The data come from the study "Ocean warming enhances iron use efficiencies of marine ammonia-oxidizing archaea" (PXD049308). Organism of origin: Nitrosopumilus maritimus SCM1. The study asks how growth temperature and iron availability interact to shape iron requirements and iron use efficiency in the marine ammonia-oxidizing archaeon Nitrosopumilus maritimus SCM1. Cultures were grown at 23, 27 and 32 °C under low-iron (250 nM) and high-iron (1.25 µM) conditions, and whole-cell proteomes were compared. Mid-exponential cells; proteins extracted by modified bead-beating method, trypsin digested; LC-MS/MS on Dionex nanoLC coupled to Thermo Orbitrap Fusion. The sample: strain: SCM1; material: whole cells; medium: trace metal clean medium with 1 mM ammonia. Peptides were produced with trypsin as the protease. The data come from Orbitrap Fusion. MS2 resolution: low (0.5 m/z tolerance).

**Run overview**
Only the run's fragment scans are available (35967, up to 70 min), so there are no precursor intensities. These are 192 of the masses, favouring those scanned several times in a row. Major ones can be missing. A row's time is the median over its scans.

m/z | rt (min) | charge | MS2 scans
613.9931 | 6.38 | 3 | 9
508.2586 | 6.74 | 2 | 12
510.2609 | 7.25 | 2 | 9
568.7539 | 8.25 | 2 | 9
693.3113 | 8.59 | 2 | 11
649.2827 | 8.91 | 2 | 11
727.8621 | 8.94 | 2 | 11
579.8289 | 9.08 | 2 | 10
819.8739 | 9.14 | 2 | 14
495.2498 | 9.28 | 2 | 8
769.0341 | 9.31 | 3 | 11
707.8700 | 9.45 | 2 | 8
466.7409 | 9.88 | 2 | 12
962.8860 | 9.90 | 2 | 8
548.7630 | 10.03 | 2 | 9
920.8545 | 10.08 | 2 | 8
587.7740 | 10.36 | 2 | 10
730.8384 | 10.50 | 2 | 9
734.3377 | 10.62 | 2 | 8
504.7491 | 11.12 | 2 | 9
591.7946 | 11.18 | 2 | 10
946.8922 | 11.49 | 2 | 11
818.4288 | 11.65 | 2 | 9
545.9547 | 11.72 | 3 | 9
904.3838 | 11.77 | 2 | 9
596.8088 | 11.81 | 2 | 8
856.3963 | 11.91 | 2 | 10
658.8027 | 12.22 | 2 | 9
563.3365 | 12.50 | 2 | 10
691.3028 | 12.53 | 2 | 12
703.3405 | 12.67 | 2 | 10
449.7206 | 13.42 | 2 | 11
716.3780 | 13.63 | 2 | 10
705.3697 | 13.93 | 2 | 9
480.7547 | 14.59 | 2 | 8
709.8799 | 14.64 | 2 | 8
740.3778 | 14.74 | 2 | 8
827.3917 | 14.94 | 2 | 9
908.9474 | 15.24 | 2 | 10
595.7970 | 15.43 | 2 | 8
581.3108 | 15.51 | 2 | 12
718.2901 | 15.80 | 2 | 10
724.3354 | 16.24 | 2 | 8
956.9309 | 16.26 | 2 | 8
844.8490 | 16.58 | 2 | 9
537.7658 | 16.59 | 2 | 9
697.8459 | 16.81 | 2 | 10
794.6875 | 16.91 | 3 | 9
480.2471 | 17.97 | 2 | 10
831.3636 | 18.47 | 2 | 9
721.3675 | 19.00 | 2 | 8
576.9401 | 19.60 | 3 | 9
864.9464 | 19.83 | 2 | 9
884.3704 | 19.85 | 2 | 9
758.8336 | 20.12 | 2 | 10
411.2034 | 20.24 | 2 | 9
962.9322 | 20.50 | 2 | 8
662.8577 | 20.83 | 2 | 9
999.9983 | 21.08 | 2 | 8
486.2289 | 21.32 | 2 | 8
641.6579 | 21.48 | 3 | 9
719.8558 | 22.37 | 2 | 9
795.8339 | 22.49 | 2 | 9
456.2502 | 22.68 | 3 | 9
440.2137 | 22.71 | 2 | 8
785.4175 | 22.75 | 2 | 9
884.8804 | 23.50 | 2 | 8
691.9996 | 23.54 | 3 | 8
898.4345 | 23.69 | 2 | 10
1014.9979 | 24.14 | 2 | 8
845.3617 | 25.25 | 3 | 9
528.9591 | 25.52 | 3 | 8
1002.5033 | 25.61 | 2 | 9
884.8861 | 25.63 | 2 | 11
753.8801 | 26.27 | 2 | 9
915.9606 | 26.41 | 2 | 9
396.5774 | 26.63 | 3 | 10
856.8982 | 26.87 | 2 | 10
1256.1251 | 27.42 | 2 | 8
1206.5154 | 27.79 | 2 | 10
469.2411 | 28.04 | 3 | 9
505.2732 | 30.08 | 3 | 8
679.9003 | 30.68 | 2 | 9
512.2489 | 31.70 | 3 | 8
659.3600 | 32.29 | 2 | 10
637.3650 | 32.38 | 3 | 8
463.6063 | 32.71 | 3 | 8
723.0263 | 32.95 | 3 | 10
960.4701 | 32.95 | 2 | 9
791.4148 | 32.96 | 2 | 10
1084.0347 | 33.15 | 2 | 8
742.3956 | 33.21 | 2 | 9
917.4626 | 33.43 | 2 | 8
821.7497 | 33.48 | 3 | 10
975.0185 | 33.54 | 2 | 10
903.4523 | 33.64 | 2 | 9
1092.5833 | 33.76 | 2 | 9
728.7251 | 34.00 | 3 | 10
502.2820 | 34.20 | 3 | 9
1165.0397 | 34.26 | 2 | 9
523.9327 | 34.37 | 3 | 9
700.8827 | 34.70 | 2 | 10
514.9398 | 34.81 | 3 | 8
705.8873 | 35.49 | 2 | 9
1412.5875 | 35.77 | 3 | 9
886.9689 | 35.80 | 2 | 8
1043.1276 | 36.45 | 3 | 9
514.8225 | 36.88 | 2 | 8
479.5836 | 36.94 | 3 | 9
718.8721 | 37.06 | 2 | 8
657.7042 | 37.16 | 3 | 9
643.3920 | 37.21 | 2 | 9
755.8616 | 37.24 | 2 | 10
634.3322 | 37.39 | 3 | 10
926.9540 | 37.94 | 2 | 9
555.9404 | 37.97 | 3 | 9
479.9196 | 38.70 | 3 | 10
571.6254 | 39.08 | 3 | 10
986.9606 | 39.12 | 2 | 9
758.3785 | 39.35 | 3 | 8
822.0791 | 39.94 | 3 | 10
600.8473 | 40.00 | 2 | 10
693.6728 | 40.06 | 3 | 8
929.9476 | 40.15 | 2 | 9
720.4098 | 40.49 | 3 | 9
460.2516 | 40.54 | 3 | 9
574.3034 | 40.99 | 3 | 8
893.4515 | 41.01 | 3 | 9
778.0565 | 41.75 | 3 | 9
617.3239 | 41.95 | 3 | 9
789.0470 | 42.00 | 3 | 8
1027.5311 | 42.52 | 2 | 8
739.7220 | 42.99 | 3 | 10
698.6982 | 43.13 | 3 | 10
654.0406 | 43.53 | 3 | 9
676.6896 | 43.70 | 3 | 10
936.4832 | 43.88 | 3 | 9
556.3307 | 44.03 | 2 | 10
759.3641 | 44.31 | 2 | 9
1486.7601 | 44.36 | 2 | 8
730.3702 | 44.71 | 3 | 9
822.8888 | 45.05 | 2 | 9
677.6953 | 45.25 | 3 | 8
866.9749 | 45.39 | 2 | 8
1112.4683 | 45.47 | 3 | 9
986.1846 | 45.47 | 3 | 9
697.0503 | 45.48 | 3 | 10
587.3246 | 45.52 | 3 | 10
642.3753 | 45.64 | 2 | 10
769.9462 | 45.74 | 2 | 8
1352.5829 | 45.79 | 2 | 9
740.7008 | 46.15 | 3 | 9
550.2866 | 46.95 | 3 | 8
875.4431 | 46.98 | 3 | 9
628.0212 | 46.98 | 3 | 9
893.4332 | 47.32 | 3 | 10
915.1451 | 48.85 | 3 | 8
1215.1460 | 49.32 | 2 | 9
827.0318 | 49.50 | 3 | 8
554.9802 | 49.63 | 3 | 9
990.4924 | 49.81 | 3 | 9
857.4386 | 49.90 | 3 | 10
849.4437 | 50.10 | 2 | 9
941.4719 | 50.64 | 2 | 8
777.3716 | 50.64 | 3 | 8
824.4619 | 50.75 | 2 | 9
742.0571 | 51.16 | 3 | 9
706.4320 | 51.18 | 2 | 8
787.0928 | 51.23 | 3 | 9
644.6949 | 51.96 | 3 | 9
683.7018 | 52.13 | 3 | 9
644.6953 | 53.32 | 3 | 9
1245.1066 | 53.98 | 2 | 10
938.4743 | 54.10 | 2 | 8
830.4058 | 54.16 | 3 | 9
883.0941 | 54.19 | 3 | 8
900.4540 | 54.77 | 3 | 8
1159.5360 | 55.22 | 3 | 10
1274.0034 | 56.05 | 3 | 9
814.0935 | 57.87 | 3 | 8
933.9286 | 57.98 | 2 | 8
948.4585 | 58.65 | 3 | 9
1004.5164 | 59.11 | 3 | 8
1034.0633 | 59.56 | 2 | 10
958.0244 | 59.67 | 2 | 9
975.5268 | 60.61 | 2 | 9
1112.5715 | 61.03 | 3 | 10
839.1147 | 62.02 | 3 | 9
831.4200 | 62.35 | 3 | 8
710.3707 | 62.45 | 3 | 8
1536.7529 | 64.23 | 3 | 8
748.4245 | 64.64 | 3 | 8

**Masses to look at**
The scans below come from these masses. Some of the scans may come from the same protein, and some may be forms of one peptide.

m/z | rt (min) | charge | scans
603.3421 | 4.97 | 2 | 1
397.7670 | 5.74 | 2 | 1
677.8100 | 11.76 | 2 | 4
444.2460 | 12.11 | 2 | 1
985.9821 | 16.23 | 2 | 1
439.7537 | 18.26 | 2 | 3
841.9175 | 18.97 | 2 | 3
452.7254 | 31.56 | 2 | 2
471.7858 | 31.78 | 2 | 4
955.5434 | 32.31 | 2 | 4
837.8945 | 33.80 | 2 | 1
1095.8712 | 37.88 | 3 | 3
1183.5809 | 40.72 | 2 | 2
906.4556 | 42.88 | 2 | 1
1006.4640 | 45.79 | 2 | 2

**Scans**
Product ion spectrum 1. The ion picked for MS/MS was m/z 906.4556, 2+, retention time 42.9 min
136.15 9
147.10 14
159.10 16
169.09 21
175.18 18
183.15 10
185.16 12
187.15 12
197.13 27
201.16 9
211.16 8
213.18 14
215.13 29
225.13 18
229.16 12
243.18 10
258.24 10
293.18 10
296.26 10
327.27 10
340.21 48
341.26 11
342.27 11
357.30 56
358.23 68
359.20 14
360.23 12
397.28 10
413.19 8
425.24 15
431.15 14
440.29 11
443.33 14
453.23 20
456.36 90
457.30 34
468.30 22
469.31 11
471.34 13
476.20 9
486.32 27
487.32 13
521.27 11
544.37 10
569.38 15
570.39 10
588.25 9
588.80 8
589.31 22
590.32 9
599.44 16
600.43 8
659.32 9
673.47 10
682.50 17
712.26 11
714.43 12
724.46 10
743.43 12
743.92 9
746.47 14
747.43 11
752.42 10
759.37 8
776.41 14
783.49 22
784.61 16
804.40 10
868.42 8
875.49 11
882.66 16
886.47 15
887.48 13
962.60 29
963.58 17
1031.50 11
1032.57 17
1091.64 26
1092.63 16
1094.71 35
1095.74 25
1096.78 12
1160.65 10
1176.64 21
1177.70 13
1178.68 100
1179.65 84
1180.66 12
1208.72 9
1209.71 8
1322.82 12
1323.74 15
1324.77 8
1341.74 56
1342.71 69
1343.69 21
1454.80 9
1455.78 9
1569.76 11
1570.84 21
Marked peaks:
mz,ion
136.15,imm Y
147.10,y1
215.13,a2
225.13,b2-H2O
243.18,b2
340.21,b3-H2O
357.30,y3
358.23,b3
359.20,b3 isotope
443.33,a4
453.23,b4-H2O
468.30,y4-H2O
471.34,b4
486.32,y4
599.44,y5
600.43,y5 isotope
746.47,y6
875.49,y7
962.60,y8
963.58,y8 isotope
1091.64,y9
1092.63,y9 isotope
1160.65,y10-H2O
1178.68,y10
1179.65,y10 isotope
1323.74,y11-H2O
1324.77,y11-H2O isotope
1341.74,y11
1454.80,y12
1455.78,b12
1569.76,y13
Best candidate: ELDLYSESEFIEPLK, firm, 99%
Protein: Polyprenyl synthetase (Nmar_0287, A9A3Z9)

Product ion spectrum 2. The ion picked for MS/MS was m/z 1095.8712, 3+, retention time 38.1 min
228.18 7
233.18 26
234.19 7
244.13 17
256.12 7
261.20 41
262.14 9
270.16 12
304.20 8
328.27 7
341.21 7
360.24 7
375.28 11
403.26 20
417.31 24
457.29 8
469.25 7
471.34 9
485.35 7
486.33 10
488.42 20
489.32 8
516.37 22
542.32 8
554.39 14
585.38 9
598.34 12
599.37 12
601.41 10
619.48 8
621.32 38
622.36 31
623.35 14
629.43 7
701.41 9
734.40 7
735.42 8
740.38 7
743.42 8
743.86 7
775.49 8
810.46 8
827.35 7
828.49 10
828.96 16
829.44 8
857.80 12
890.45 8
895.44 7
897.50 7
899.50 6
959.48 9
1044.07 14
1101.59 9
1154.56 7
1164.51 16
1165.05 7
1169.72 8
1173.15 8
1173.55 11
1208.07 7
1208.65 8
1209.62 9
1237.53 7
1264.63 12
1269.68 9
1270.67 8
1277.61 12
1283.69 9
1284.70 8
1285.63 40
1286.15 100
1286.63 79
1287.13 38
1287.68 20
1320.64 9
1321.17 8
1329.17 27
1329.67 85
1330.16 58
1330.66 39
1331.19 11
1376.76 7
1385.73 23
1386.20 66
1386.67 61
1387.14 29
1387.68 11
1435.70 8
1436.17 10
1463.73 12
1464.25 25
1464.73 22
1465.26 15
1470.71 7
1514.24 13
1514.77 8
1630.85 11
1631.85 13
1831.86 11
Marked peaks:
mz,ion
233.18,a2
244.13,y3
261.20,b2
360.24,b3
417.31,b4
469.25,y5
488.42,a5
516.37,b5
598.34,y6
601.41,a6
629.43,b6
810.46,y8
857.80,y23+++
1208.65,y11
1209.62,b12-H2O
1285.63,y23++
1329.17,y24++
1376.76,y25-H2O++
1385.73,y25++
1463.73,y27++
Best candidate: IFVGVLSPEGEVIDYTNEDNRKPDEPQPGA, good, 90%
Protein: Fe(2+)-trafficking protein (Nmar_1422, A9A3Q6)

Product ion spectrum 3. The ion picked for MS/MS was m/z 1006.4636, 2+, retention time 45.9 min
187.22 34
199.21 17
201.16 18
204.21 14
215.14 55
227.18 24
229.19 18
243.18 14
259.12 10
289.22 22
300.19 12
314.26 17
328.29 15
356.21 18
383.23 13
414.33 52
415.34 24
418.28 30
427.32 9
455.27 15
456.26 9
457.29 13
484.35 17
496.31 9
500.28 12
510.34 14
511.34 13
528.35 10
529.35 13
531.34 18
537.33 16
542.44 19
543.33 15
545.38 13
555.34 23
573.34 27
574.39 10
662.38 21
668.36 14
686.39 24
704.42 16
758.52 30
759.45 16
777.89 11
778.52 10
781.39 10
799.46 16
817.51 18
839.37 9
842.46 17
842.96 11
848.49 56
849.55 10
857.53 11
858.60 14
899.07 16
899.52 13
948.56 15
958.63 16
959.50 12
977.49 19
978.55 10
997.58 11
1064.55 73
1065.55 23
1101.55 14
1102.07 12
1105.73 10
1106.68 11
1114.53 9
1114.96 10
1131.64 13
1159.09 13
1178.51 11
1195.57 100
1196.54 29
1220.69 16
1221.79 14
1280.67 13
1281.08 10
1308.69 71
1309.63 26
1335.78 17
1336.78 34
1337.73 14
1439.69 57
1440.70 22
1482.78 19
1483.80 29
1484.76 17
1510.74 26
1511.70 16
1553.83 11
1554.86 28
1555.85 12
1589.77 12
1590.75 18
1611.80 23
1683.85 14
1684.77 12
Marked peaks:
mz,ion
201.16,a2
229.19,b2
289.22,y2
300.19,b3
383.23,b4-H2O
418.28,y3
484.35,b5-H2O
531.34,y4
545.38,a6
555.34,b6-H2O
573.34,b6
574.39,b6 isotope
662.38,y5
686.39,b7-H2O
704.42,b7
799.46,b8-H2O
817.51,b8
848.49,y7
849.55,y7 isotope
948.56,b9
977.49,y8
978.55,y8 isotope
997.58,p-H2O++
1064.55,y9
1065.55,y9 isotope
1178.51,y10-NH3
1195.57,y10
1196.54,y10 isotope
1308.69,y11
1309.63,y11 isotope
1439.69,y12
1440.70,y12 isotope
1510.74,y13
1511.70,y13 isotope
1611.80,y14
Best candidate: DLATTAMLMSEGEMIENR, firm, 99%
Protein: Polyprenyl synthetase (Nmar_0287, A9A3Z9)

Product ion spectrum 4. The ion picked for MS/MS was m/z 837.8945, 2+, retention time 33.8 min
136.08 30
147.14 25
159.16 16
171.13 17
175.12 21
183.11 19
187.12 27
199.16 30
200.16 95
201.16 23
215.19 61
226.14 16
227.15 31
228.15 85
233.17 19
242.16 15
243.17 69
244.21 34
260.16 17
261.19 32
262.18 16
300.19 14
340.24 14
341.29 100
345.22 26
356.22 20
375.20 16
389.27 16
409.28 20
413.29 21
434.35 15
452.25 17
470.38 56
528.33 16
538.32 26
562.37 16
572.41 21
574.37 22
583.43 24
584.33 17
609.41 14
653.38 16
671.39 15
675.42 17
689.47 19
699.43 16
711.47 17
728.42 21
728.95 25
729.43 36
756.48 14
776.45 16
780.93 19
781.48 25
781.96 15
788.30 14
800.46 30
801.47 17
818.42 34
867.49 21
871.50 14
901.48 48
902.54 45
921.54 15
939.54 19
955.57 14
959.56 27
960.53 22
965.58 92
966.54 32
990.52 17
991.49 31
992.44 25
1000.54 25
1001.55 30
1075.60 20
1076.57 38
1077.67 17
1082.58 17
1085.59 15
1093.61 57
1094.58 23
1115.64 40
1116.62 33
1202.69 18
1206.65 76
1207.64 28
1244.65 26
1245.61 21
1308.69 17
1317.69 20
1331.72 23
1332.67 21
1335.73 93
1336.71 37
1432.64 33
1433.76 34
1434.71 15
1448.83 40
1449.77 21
Marked peaks:
mz,ion
136.08,imm Y
147.14,y1
215.19,a2
242.16,y2-H2O
243.17,b2
260.16,y2
413.29,b4-H2O
538.32,y4
653.38,y5
675.42,b6
781.48,y13++
800.46,y6
801.47,y6 isotope
901.48,y7
1000.54,y8
1115.64,y9
1116.62,y9 isotope
1244.65,y10
1245.61,y10 isotope
1331.72,y11
1332.67,y11 isotope
1432.64,y12
1433.76,y12 isotope
Best candidate: LETSEDVTFDDYLK, good, 90%
Protein: Polyprenyl synthetase (Nmar_0287, A9A3Z9)

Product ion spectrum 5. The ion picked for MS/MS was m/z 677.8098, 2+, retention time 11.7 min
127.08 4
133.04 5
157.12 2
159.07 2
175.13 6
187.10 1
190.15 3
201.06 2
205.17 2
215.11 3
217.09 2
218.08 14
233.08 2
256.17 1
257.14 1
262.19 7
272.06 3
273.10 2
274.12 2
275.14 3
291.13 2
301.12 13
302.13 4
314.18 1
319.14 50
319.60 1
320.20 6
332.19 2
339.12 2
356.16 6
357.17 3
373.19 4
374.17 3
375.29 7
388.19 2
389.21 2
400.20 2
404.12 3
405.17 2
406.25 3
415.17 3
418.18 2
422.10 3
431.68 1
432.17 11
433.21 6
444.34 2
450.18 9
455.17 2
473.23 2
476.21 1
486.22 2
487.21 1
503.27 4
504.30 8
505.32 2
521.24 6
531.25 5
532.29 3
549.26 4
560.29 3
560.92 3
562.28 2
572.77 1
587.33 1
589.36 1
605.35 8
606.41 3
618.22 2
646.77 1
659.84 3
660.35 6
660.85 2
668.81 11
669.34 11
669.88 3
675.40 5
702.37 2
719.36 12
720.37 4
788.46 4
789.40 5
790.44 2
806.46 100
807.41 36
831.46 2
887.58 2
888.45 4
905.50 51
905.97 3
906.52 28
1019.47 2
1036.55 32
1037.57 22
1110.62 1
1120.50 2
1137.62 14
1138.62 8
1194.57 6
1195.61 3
Marked peaks:
mz,ion
133.04,a1
175.13,y1
190.15,a2
218.08,b2
262.19,y2
291.13,a3
301.12,b3-H2O
319.14,b3
375.29,y3
422.10,a4
432.17,b4-H2O
450.18,b4
486.22,y4-H2O
504.30,y4
505.32,y4 isotope
521.24,a5
531.25,b5-H2O
549.26,b5
605.35,y5
606.41,y5 isotope
668.81,p-H2O++
702.37,y6-NH3
719.36,y6
720.37,y6 isotope
788.46,y7-H2O
789.40,y7-NH3
790.44,y7-NH3 isotope
806.46,y7
807.41,y7 isotope
888.45,y8-NH3
905.50,y8
1036.55,y9
1037.57,y9 isotope
1120.50,y10-NH3
1137.62,y10
1138.62,y10 isotope
1194.57,y11
1195.61,y11 isotope
Best candidate: C(+57.02)GTMVSNTELSR, firm, 99%
Protein: DNA-directed RNA polymerase subunit Rpo12 (rpo12, A9A3J6)

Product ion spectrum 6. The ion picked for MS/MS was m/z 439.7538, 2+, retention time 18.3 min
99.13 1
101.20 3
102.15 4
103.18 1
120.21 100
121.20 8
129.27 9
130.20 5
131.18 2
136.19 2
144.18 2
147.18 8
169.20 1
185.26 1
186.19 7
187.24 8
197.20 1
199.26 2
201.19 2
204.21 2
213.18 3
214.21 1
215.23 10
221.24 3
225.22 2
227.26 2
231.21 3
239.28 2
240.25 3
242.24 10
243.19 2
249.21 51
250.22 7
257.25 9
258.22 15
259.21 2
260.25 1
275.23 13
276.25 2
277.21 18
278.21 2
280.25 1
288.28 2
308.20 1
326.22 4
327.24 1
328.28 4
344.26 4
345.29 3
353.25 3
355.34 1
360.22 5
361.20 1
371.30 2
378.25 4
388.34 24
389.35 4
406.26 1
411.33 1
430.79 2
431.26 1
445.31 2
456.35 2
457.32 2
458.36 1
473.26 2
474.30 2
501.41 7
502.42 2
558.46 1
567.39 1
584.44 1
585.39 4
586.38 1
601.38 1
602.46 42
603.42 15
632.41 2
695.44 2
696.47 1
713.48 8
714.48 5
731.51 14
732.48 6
Marked peaks:
mz,ion
129.27,y1-H2O
147.18,y1
249.21,a2
257.25,y2-H2O
258.22,y2-NH3
275.23,y2
277.21,b2
360.22,b3-H2O
361.20,b3-H2O isotope
378.25,b3
388.34,y3
389.35,y3 isotope
473.26,b4-H2O
501.41,y4
502.42,y4 isotope
585.39,y5-NH3
602.46,y5
603.42,y5 isotope
713.48,y6-H2O
731.51,y6
732.48,b6
Best candidate: FETILQK, firm, 99%
Protein: Ferritin Dps family protein (Nmar_0573, A9A256)

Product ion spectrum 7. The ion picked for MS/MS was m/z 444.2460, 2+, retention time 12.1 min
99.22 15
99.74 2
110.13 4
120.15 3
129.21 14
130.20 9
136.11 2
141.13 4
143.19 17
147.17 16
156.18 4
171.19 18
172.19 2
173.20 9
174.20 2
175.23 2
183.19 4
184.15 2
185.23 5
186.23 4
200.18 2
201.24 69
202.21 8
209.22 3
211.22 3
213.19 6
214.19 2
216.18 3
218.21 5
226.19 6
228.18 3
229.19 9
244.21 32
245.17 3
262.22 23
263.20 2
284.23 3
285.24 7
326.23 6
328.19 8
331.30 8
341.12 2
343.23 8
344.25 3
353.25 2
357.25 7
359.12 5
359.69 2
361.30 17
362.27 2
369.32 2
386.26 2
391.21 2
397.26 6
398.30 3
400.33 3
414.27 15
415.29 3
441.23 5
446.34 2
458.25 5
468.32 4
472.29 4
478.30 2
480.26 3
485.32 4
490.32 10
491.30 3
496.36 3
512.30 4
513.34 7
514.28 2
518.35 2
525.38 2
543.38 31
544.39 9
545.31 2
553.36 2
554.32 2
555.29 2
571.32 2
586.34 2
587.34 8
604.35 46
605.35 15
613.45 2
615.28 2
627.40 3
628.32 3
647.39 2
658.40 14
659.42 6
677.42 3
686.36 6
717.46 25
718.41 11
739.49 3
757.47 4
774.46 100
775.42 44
Marked peaks:
mz,ion
129.21,y1-H2O
143.19,a2
147.17,y1
171.19,b2
244.21,y2-H2O
262.22,y2
284.23,b3
343.23,y3-H2O
361.30,y3
362.27,y3 isotope
472.29,y4-H2O
490.32,y4
491.30,y4 isotope
587.34,y5-NH3
604.35,y5
605.35,y5 isotope
717.46,y6
718.41,y6 isotope
757.47,y7-NH3
774.46,y7
775.42,y7 isotope
Best candidate: LGINEVDK, firm, 99%
Protein: Ferritin Dps family protein (Nmar_0573, A9A256)

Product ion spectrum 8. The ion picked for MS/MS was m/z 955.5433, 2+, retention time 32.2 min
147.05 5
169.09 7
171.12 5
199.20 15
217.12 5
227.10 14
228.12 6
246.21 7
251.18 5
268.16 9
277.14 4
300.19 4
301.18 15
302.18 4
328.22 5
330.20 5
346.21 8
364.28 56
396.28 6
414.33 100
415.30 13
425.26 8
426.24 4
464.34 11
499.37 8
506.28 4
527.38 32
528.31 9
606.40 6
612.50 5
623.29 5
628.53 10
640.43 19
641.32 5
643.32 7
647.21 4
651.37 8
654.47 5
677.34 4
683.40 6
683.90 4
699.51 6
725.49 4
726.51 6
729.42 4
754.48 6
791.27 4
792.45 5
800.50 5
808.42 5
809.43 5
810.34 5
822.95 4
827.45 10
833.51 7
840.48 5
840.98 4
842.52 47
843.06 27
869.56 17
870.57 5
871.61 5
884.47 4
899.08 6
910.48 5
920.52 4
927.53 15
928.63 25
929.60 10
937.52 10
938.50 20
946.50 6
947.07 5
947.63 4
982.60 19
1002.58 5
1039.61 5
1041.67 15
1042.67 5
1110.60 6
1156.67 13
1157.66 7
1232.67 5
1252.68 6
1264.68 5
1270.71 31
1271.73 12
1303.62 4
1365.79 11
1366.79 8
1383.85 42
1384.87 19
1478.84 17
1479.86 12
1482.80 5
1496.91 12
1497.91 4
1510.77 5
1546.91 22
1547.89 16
Marked peaks:
mz,ion
147.05,y1
199.20,a2
227.10,b2
246.21,y2
300.19,y3-NH3
346.21,b3-H2O
364.28,b3
396.28,y4-H2O
414.33,y4
415.30,y4 isotope
499.37,a4
527.38,y5 or b4
612.50,a5
628.53,y6
640.43,b5
641.32,b5 isotope
699.51,y7
726.51,a6
754.48,b6
800.50,y8
842.52,y16++
869.56,b7
870.57,b7 isotope
899.08,y17++
928.63,y10
929.60,y10 isotope
982.60,b8
1039.61,b9
1041.67,y11
1042.67,y11 isotope
1110.60,b10
1156.67,y12
1157.66,y12 isotope
1252.68,y13-H2O
1264.68,b12-H2O
1270.71,y13
1271.73,y13 isotope
1365.79,b13-H2O or y14-H2O
1383.85,y14
1384.87,y14 isotope
1478.84,b14-H2O
1496.91,b14
1497.91,b14 isotope
1546.91,y15
1547.89,y15 isotope
Best candidate: IIHYLNDIGATATIPAVK, firm, 99%
Protein: Ferritin Dps family protein (Nmar_0573, A9A256)

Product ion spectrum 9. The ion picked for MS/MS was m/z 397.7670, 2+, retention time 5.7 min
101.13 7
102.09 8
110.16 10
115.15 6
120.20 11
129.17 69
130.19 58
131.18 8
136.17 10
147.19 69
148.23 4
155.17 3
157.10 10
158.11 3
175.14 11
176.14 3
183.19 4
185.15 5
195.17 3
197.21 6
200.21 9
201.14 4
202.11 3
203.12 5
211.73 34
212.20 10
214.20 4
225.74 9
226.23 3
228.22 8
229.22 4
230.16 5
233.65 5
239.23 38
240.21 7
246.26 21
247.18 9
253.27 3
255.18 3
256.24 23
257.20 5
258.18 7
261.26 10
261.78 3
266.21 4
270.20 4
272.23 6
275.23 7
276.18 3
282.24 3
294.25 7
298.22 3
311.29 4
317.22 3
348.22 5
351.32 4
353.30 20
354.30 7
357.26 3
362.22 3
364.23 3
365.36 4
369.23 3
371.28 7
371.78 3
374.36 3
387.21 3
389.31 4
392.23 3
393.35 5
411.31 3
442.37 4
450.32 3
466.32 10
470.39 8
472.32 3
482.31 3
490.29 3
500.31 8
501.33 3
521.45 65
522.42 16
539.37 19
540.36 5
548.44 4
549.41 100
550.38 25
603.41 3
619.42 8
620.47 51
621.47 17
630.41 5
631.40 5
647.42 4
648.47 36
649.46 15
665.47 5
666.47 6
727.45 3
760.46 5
Marked peaks:
mz,ion
129.17,y1-H2O
147.19,y1
225.74,b4++
228.22,a2 or y2-H2O
239.23,b2-NH3
246.26,y2
256.24,b2
353.30,b3
354.30,b3 isotope
442.37,y4
450.32,b4
539.37,y5
540.36,y5 isotope
549.41,b5
550.38,b5 isotope
648.47,b6
649.46,b6 isotope
Best candidate: VRPPVVK, firm, 99%
Protein: DNA-directed RNA polymerase subunit Rpo12 (rpo12, A9A3J6)

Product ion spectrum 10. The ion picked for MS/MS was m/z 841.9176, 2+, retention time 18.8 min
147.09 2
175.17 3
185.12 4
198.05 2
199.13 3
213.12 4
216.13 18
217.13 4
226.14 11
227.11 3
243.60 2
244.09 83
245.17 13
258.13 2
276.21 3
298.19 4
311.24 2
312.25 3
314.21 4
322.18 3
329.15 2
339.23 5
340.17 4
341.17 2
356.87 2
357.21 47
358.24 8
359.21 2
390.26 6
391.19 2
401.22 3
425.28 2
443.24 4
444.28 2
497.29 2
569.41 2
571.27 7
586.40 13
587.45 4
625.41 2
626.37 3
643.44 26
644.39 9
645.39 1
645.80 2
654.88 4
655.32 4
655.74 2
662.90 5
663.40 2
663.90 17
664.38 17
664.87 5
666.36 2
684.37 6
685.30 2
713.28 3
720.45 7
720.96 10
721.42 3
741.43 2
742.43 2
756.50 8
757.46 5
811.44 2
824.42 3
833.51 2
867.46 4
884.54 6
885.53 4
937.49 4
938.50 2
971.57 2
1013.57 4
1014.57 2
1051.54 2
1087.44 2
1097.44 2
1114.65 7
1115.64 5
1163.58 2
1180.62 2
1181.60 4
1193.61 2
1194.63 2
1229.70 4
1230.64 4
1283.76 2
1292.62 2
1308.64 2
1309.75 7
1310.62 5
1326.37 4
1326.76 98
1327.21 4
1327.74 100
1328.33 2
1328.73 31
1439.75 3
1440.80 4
Marked peaks:
mz,ion
216.13,a2
226.14,b2-H2O
244.09,b2
276.21,y2
339.23,b3-H2O
357.21,b3
358.24,b3 isotope
390.26,y3
391.19,y3 isotope
586.40,y5
587.45,y5 isotope
625.41,y6-H2O
626.37,y6-NH3
643.44,y6
644.39,y6 isotope
663.90,y12++
720.45,y13++
756.50,y7
757.46,y7 isotope
867.46,y8-NH3
884.54,y8
885.53,y8 isotope
1013.57,y9
1014.57,y9 isotope
1114.65,y10
1115.64,y10 isotope
1229.70,y11
1230.64,y11 isotope
1309.75,y12-NH3
1310.62,y12-NH3 isotope
1326.76,y12
1439.75,y13
Best candidate: NEIPDTEQLGPVNEK, firm, 99%
Protein: Fe(2+)-trafficking protein (Nmar_1422, A9A3Q6)

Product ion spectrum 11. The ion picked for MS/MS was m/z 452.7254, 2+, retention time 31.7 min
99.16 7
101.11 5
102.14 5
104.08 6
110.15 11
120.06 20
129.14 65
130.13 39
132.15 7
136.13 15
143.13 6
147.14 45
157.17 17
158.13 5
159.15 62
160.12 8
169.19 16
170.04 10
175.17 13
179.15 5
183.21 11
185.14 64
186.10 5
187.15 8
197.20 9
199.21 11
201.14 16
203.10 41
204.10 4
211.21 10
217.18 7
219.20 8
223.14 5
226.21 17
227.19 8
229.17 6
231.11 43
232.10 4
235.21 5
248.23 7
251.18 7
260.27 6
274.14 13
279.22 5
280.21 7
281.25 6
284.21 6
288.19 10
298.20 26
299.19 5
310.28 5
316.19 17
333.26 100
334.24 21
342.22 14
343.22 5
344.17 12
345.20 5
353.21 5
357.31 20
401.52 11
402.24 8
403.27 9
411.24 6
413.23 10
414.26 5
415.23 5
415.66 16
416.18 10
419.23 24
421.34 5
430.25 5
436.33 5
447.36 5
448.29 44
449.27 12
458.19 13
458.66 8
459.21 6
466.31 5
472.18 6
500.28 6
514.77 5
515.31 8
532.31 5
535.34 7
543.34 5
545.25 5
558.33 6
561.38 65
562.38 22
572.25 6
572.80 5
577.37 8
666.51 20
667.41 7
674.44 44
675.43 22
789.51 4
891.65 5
Marked peaks:
mz,ion
129.14,y1-H2O
147.14,y1
159.15,imm W
203.10,a2
231.11,b2
316.19,a3 or y2-NH3
333.26,y2
344.17,b3
430.25,y3-H2O
448.29,y3
449.27,y3 isotope
543.34,y4-H2O
561.38,y4
562.38,y4 isotope
572.25,b5
674.44,y5
675.43,y5 isotope
789.51,y6
Best candidate: DDLLDWK, firm, 99%
Protein: Polyprenyl synthetase (Nmar_0287, A9A3Z9)

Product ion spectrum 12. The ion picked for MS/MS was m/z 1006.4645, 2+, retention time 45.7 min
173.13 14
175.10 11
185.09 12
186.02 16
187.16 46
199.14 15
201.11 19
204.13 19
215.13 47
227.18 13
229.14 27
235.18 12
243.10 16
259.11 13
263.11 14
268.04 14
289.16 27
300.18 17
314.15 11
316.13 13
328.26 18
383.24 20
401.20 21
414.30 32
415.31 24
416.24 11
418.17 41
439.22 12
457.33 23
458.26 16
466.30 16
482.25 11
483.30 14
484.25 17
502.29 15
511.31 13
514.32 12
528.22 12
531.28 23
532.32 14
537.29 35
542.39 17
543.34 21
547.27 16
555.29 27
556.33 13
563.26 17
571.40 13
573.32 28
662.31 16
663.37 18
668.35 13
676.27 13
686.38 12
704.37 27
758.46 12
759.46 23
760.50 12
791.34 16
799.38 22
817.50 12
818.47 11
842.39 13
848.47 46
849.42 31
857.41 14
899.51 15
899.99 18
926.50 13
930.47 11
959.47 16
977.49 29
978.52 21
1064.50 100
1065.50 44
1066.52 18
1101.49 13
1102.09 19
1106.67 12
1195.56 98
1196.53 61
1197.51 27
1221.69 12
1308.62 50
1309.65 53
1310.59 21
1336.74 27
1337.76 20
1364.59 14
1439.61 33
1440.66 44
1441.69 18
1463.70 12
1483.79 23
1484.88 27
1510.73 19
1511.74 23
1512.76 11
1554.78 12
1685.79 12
Same precursor as scan 3 and at about the same time. Shared peaks include that scan's y5, y7, y8, y9, y10, y11, y12 and y13.
Marked peaks:
mz,ion
175.10,y1
201.11,a2
229.14,b2
289.16,y2
300.18,b3
383.24,b4-H2O
401.20,b4
418.17,y3
484.25,b5-H2O
502.29,b5
514.32,y4-NH3
531.28,y4
555.29,b6-H2O
556.33,b6-H2O isotope
573.32,b6
662.31,y5
676.27,a7
686.38,b7-H2O
704.37,b7
791.34,y6
799.38,b8-H2O
817.50,b8
848.47,y7
849.42,y7 isotope
930.47,b9-H2O
959.47,y8-H2O
977.49,y8
978.52,y8 isotope
1064.50,y9
1065.50,y9 isotope
1195.56,y10
1196.53,y10 isotope
1221.69,b12
1308.62,y11
1439.61,y12
1463.70,b14-H2O
1510.73,y13
Best candidate: DLATTAMLMSEGEMIENR, firm, 99%
Protein: Polyprenyl synthetase (Nmar_0287, A9A3Z9)

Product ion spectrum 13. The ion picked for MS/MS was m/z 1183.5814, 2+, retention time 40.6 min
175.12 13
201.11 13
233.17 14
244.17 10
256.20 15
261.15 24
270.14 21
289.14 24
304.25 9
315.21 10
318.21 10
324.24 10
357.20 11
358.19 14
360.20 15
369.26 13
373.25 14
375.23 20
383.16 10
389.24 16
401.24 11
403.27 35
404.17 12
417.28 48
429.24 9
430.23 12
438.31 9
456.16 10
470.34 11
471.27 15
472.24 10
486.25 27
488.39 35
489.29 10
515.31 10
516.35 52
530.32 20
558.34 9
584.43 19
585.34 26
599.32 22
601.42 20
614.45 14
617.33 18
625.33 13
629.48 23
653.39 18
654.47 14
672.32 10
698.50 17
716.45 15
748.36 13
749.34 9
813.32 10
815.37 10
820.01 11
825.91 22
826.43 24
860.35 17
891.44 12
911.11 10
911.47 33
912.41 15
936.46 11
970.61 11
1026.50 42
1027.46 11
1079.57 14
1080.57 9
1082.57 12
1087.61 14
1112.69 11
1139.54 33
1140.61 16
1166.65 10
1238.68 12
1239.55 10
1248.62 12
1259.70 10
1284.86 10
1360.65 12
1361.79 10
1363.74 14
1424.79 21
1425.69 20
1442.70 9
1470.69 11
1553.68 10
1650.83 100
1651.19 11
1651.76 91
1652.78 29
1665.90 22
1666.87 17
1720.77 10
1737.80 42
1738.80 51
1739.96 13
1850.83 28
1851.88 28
Against scan 2, the neutral mass is about 919.44 Da lighter. The peaks in common include that scan's b2, b3, b4, b5 and b6. Moved by the same mass, divided by the ion's charge: that scan's y11 to 289.14 (y2 here), y23++ to 825.91 (y14++ here).
Marked peaks:
mz,ion
175.12,y1
233.17,a2
261.15,b2
289.14,y2
360.20,b3
389.24,a4
417.28,b4
488.39,a5
515.31,y4-H2O
516.35,b5
601.42,a6
629.48,b6
698.50,b7-H2O
716.45,b7
748.36,y6
825.91,y14++
911.47,y7
912.41,y7 isotope
1026.50,y8
1027.46,y8 isotope
1139.54,y9
1140.61,y9 isotope
1238.68,y10
1239.55,y10 isotope
1424.79,y12
1425.69,y12 isotope
1553.68,y13
1650.83,y14
1720.77,y15-NH3
1737.80,y15
1738.80,y15 isotope
1850.83,y16
1851.88,y16 isotope
Best candidate: IFVGVLSPEGEVIDYTNEDNR, firm, 99%
Protein: Fe(2+)-trafficking protein (Nmar_1422, A9A3Q6)

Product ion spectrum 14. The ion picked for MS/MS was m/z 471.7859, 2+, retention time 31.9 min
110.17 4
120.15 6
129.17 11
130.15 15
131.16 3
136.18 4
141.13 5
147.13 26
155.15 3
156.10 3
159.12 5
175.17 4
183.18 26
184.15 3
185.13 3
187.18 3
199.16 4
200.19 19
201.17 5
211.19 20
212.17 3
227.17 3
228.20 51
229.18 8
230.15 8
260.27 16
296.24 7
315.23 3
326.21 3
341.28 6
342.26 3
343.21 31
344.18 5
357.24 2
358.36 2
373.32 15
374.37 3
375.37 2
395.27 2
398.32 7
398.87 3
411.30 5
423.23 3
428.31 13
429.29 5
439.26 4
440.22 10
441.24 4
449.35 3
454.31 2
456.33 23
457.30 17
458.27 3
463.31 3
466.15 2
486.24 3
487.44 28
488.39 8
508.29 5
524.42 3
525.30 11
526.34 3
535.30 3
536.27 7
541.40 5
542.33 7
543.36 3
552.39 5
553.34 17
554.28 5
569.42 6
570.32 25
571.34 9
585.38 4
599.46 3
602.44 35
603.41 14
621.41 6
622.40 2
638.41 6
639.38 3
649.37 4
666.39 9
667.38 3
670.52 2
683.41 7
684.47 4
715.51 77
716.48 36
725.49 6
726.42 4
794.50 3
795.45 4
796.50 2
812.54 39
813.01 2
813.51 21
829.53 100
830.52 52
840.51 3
Marked peaks:
mz,ion
129.17,y1-H2O
130.15,y1-NH3
147.13,y1
200.19,a2
211.19,b2-NH3
228.20,b2
260.27,y2
341.28,b3
373.32,y3
374.37,y3 isotope
428.31,a4
439.26,b4-NH3
456.33,b4
487.44,y4
488.39,y4 isotope
552.39,b5-H2O
553.34,b5-NH3
554.28,b5-NH3 isotope
570.32,b5
571.34,b5 isotope
585.38,y5-NH3
602.44,y5
603.41,y5 isotope
666.39,b6-NH3
667.38,b6-NH3 isotope
683.41,b6
715.51,y6
716.48,y6 isotope
812.54,y7-NH3
829.53,y7
830.52,y7 isotope
Best candidate: INLDNLIK, firm, 99%
Protein: Polyprenyl synthetase (Nmar_0287, A9A3Z9)

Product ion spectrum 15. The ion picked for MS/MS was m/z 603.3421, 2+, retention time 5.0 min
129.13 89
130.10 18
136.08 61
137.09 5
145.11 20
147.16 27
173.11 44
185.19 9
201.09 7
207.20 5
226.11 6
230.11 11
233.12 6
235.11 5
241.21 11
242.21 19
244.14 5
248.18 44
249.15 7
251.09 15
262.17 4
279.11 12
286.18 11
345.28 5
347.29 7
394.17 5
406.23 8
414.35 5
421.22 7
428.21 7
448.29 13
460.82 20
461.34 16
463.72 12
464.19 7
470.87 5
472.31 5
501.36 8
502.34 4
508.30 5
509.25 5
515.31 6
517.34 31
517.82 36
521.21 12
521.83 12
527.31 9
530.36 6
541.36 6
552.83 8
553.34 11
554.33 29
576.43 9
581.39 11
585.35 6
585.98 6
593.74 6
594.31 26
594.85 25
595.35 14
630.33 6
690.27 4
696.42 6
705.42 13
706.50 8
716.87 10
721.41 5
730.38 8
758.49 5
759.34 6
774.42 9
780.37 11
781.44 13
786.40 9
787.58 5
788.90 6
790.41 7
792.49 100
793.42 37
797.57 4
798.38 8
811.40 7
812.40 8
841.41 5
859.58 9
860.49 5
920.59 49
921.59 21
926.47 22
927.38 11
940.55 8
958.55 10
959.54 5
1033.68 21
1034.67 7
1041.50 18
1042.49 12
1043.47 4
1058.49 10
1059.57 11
Marked peaks:
mz,ion
129.13,y1-H2O
145.11,a2
147.16,y1
173.11,b2
248.18,y2
286.18,b3
347.29,y3
414.35,b4
448.29,y4
460.82,y8++
501.36,b5
517.34,y9++
552.83,y10++
576.43,y5
594.31,p-H2O++
630.33,b6
705.42,y6
706.50,y6 isotope
758.49,b7
774.42,y7-H2O
792.49,y7
793.42,y7 isotope
841.41,b8-H2O
859.58,b8
860.49,b8 isotope
920.59,y8
921.59,y8 isotope
940.55,b9-H2O
958.55,b9
959.54,b9 isotope
1033.68,y9
1034.67,y9 isotope
1041.50,b10-H2O
1042.49,b10-H2O isotope
1059.57,b10
Best candidate: TALKSEQTVTK, firm, 99%
Protein: Ferritin Dps family protein (Nmar_0573, A9A256)

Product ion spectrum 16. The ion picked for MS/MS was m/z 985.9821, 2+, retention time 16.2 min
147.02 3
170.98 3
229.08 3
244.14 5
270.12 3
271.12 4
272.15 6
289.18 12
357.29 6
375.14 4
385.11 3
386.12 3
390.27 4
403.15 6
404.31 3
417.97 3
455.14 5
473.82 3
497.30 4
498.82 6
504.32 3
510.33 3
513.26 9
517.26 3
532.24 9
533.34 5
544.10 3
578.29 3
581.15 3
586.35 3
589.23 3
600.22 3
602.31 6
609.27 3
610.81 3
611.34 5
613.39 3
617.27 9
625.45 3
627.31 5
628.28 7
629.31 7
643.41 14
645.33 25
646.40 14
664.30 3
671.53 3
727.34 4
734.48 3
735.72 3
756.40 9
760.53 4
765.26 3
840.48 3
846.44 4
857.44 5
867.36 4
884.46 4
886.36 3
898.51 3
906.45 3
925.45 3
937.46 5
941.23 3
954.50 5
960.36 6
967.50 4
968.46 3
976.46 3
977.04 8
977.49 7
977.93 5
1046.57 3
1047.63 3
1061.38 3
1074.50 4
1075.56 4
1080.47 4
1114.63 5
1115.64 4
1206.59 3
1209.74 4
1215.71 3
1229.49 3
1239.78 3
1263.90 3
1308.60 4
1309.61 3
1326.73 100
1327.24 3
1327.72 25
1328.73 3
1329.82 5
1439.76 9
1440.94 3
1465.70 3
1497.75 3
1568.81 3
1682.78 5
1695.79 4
Relative to scan 10, the neutral mass is about 288.13 Da heavier. The peaks in common include that scan's y3, y5, y6, y7, y8, y10, y12 and y13. Shifted by that mass: that scan's b2 to 532.24 (b4 here), b3 to 645.33 (b5 here).
Marked peaks:
mz,ion
271.12,b2-H2O
272.15,b2-NH3
289.18,b2
375.14,a3
385.11,b3-H2O
390.27,y3
403.15,b3
504.32,a4
532.24,b4
586.35,y5
617.27,a5
625.45,y6-H2O
627.31,b5-H2O
628.28,b5-NH3
643.41,y6
645.33,b5
756.40,y7
857.44,b7
884.46,y8
977.04,p-H2O++
1114.63,y10
1115.64,y10 isotope
1308.60,y12-H2O
1326.73,y12
1439.76,y13
1440.94,y13 isotope
1465.70,b13-NH3
1568.81,y14
1682.78,y15
1695.79,b15
Best candidate: C(+57.02)KNEIPDTEQLGPVNEK, firm, 99%
Protein: Fe(2+)-trafficking protein (Nmar_1422, A9A3Q6)

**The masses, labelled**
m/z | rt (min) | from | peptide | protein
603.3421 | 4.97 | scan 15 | TALKSEQTVTK | Ferritin Dps family protein (A9A256)
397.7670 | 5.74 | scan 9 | VRPPVVK | rpo12
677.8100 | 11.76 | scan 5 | C(+57.02)GTMVSNTELSR | rpo12
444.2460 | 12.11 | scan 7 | LGINEVDK | Ferritin Dps family protein (A9A256)
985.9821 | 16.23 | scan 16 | C(+57.02)KNEIPDTEQLGPVNEK | Fe(2+)-trafficking protein (A9A3Q6)
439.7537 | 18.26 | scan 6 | FETILQK | Ferritin Dps family protein (A9A256)
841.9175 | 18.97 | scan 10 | NEIPDTEQLGPVNEK | Fe(2+)-trafficking protein (A9A3Q6)
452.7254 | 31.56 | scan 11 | DDLLDWK | Polyprenyl synthetase (A9A3Z9)
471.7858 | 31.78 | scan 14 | INLDNLIK | Polyprenyl synthetase (A9A3Z9)
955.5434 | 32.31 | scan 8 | IIHYLNDIGATATIPAVK | Ferritin Dps family protein (A9A256)
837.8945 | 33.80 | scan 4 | LETSEDVTFDDYLK | Polyprenyl synthetase (A9A3Z9)
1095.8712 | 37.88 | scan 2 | IFVGVLSPEGEVIDYTNEDNRKPDEPQPGA | Fe(2+)-trafficking protein (A9A3Q6)
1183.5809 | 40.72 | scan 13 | IFVGVLSPEGEVIDYTNEDNR | Fe(2+)-trafficking protein (A9A3Q6)
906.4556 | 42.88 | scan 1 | ELDLYSESEFIEPLK | Polyprenyl synthetase (A9A3Z9)
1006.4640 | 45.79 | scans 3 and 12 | DLATTAMLMSEGEMIENR | Polyprenyl synthetase (A9A3Z9)

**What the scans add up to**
- Scans 1, 3, 4, 11, 12 and 14: 5 peptides of Polyprenyl synthetase (Nmar_0287, A9A3Z9). These scans cover residues 29-43, 139-170, 216-222 and 270-277 of its 283 residues.
- Scans 2, 10, 13 and 16: 4 peptides of Fe(2+)-trafficking protein (Nmar_1422, A9A3Q6). These scans cover residues 8-24 and 65-94 of its 94 residues.
- Scans 5 and 9: 2 peptides of DNA-directed RNA polymerase subunit Rpo12 (rpo12, A9A3J6). These scans cover residues 29-40 and 56-62 of its 67 residues.
- Scans 6, 7, 8 and 15: 4 peptides of Ferritin Dps family protein (Nmar_0573, A9A256). These scans cover residues 58-75, 90-100, 135-141 and 150-157 of its 171 residues.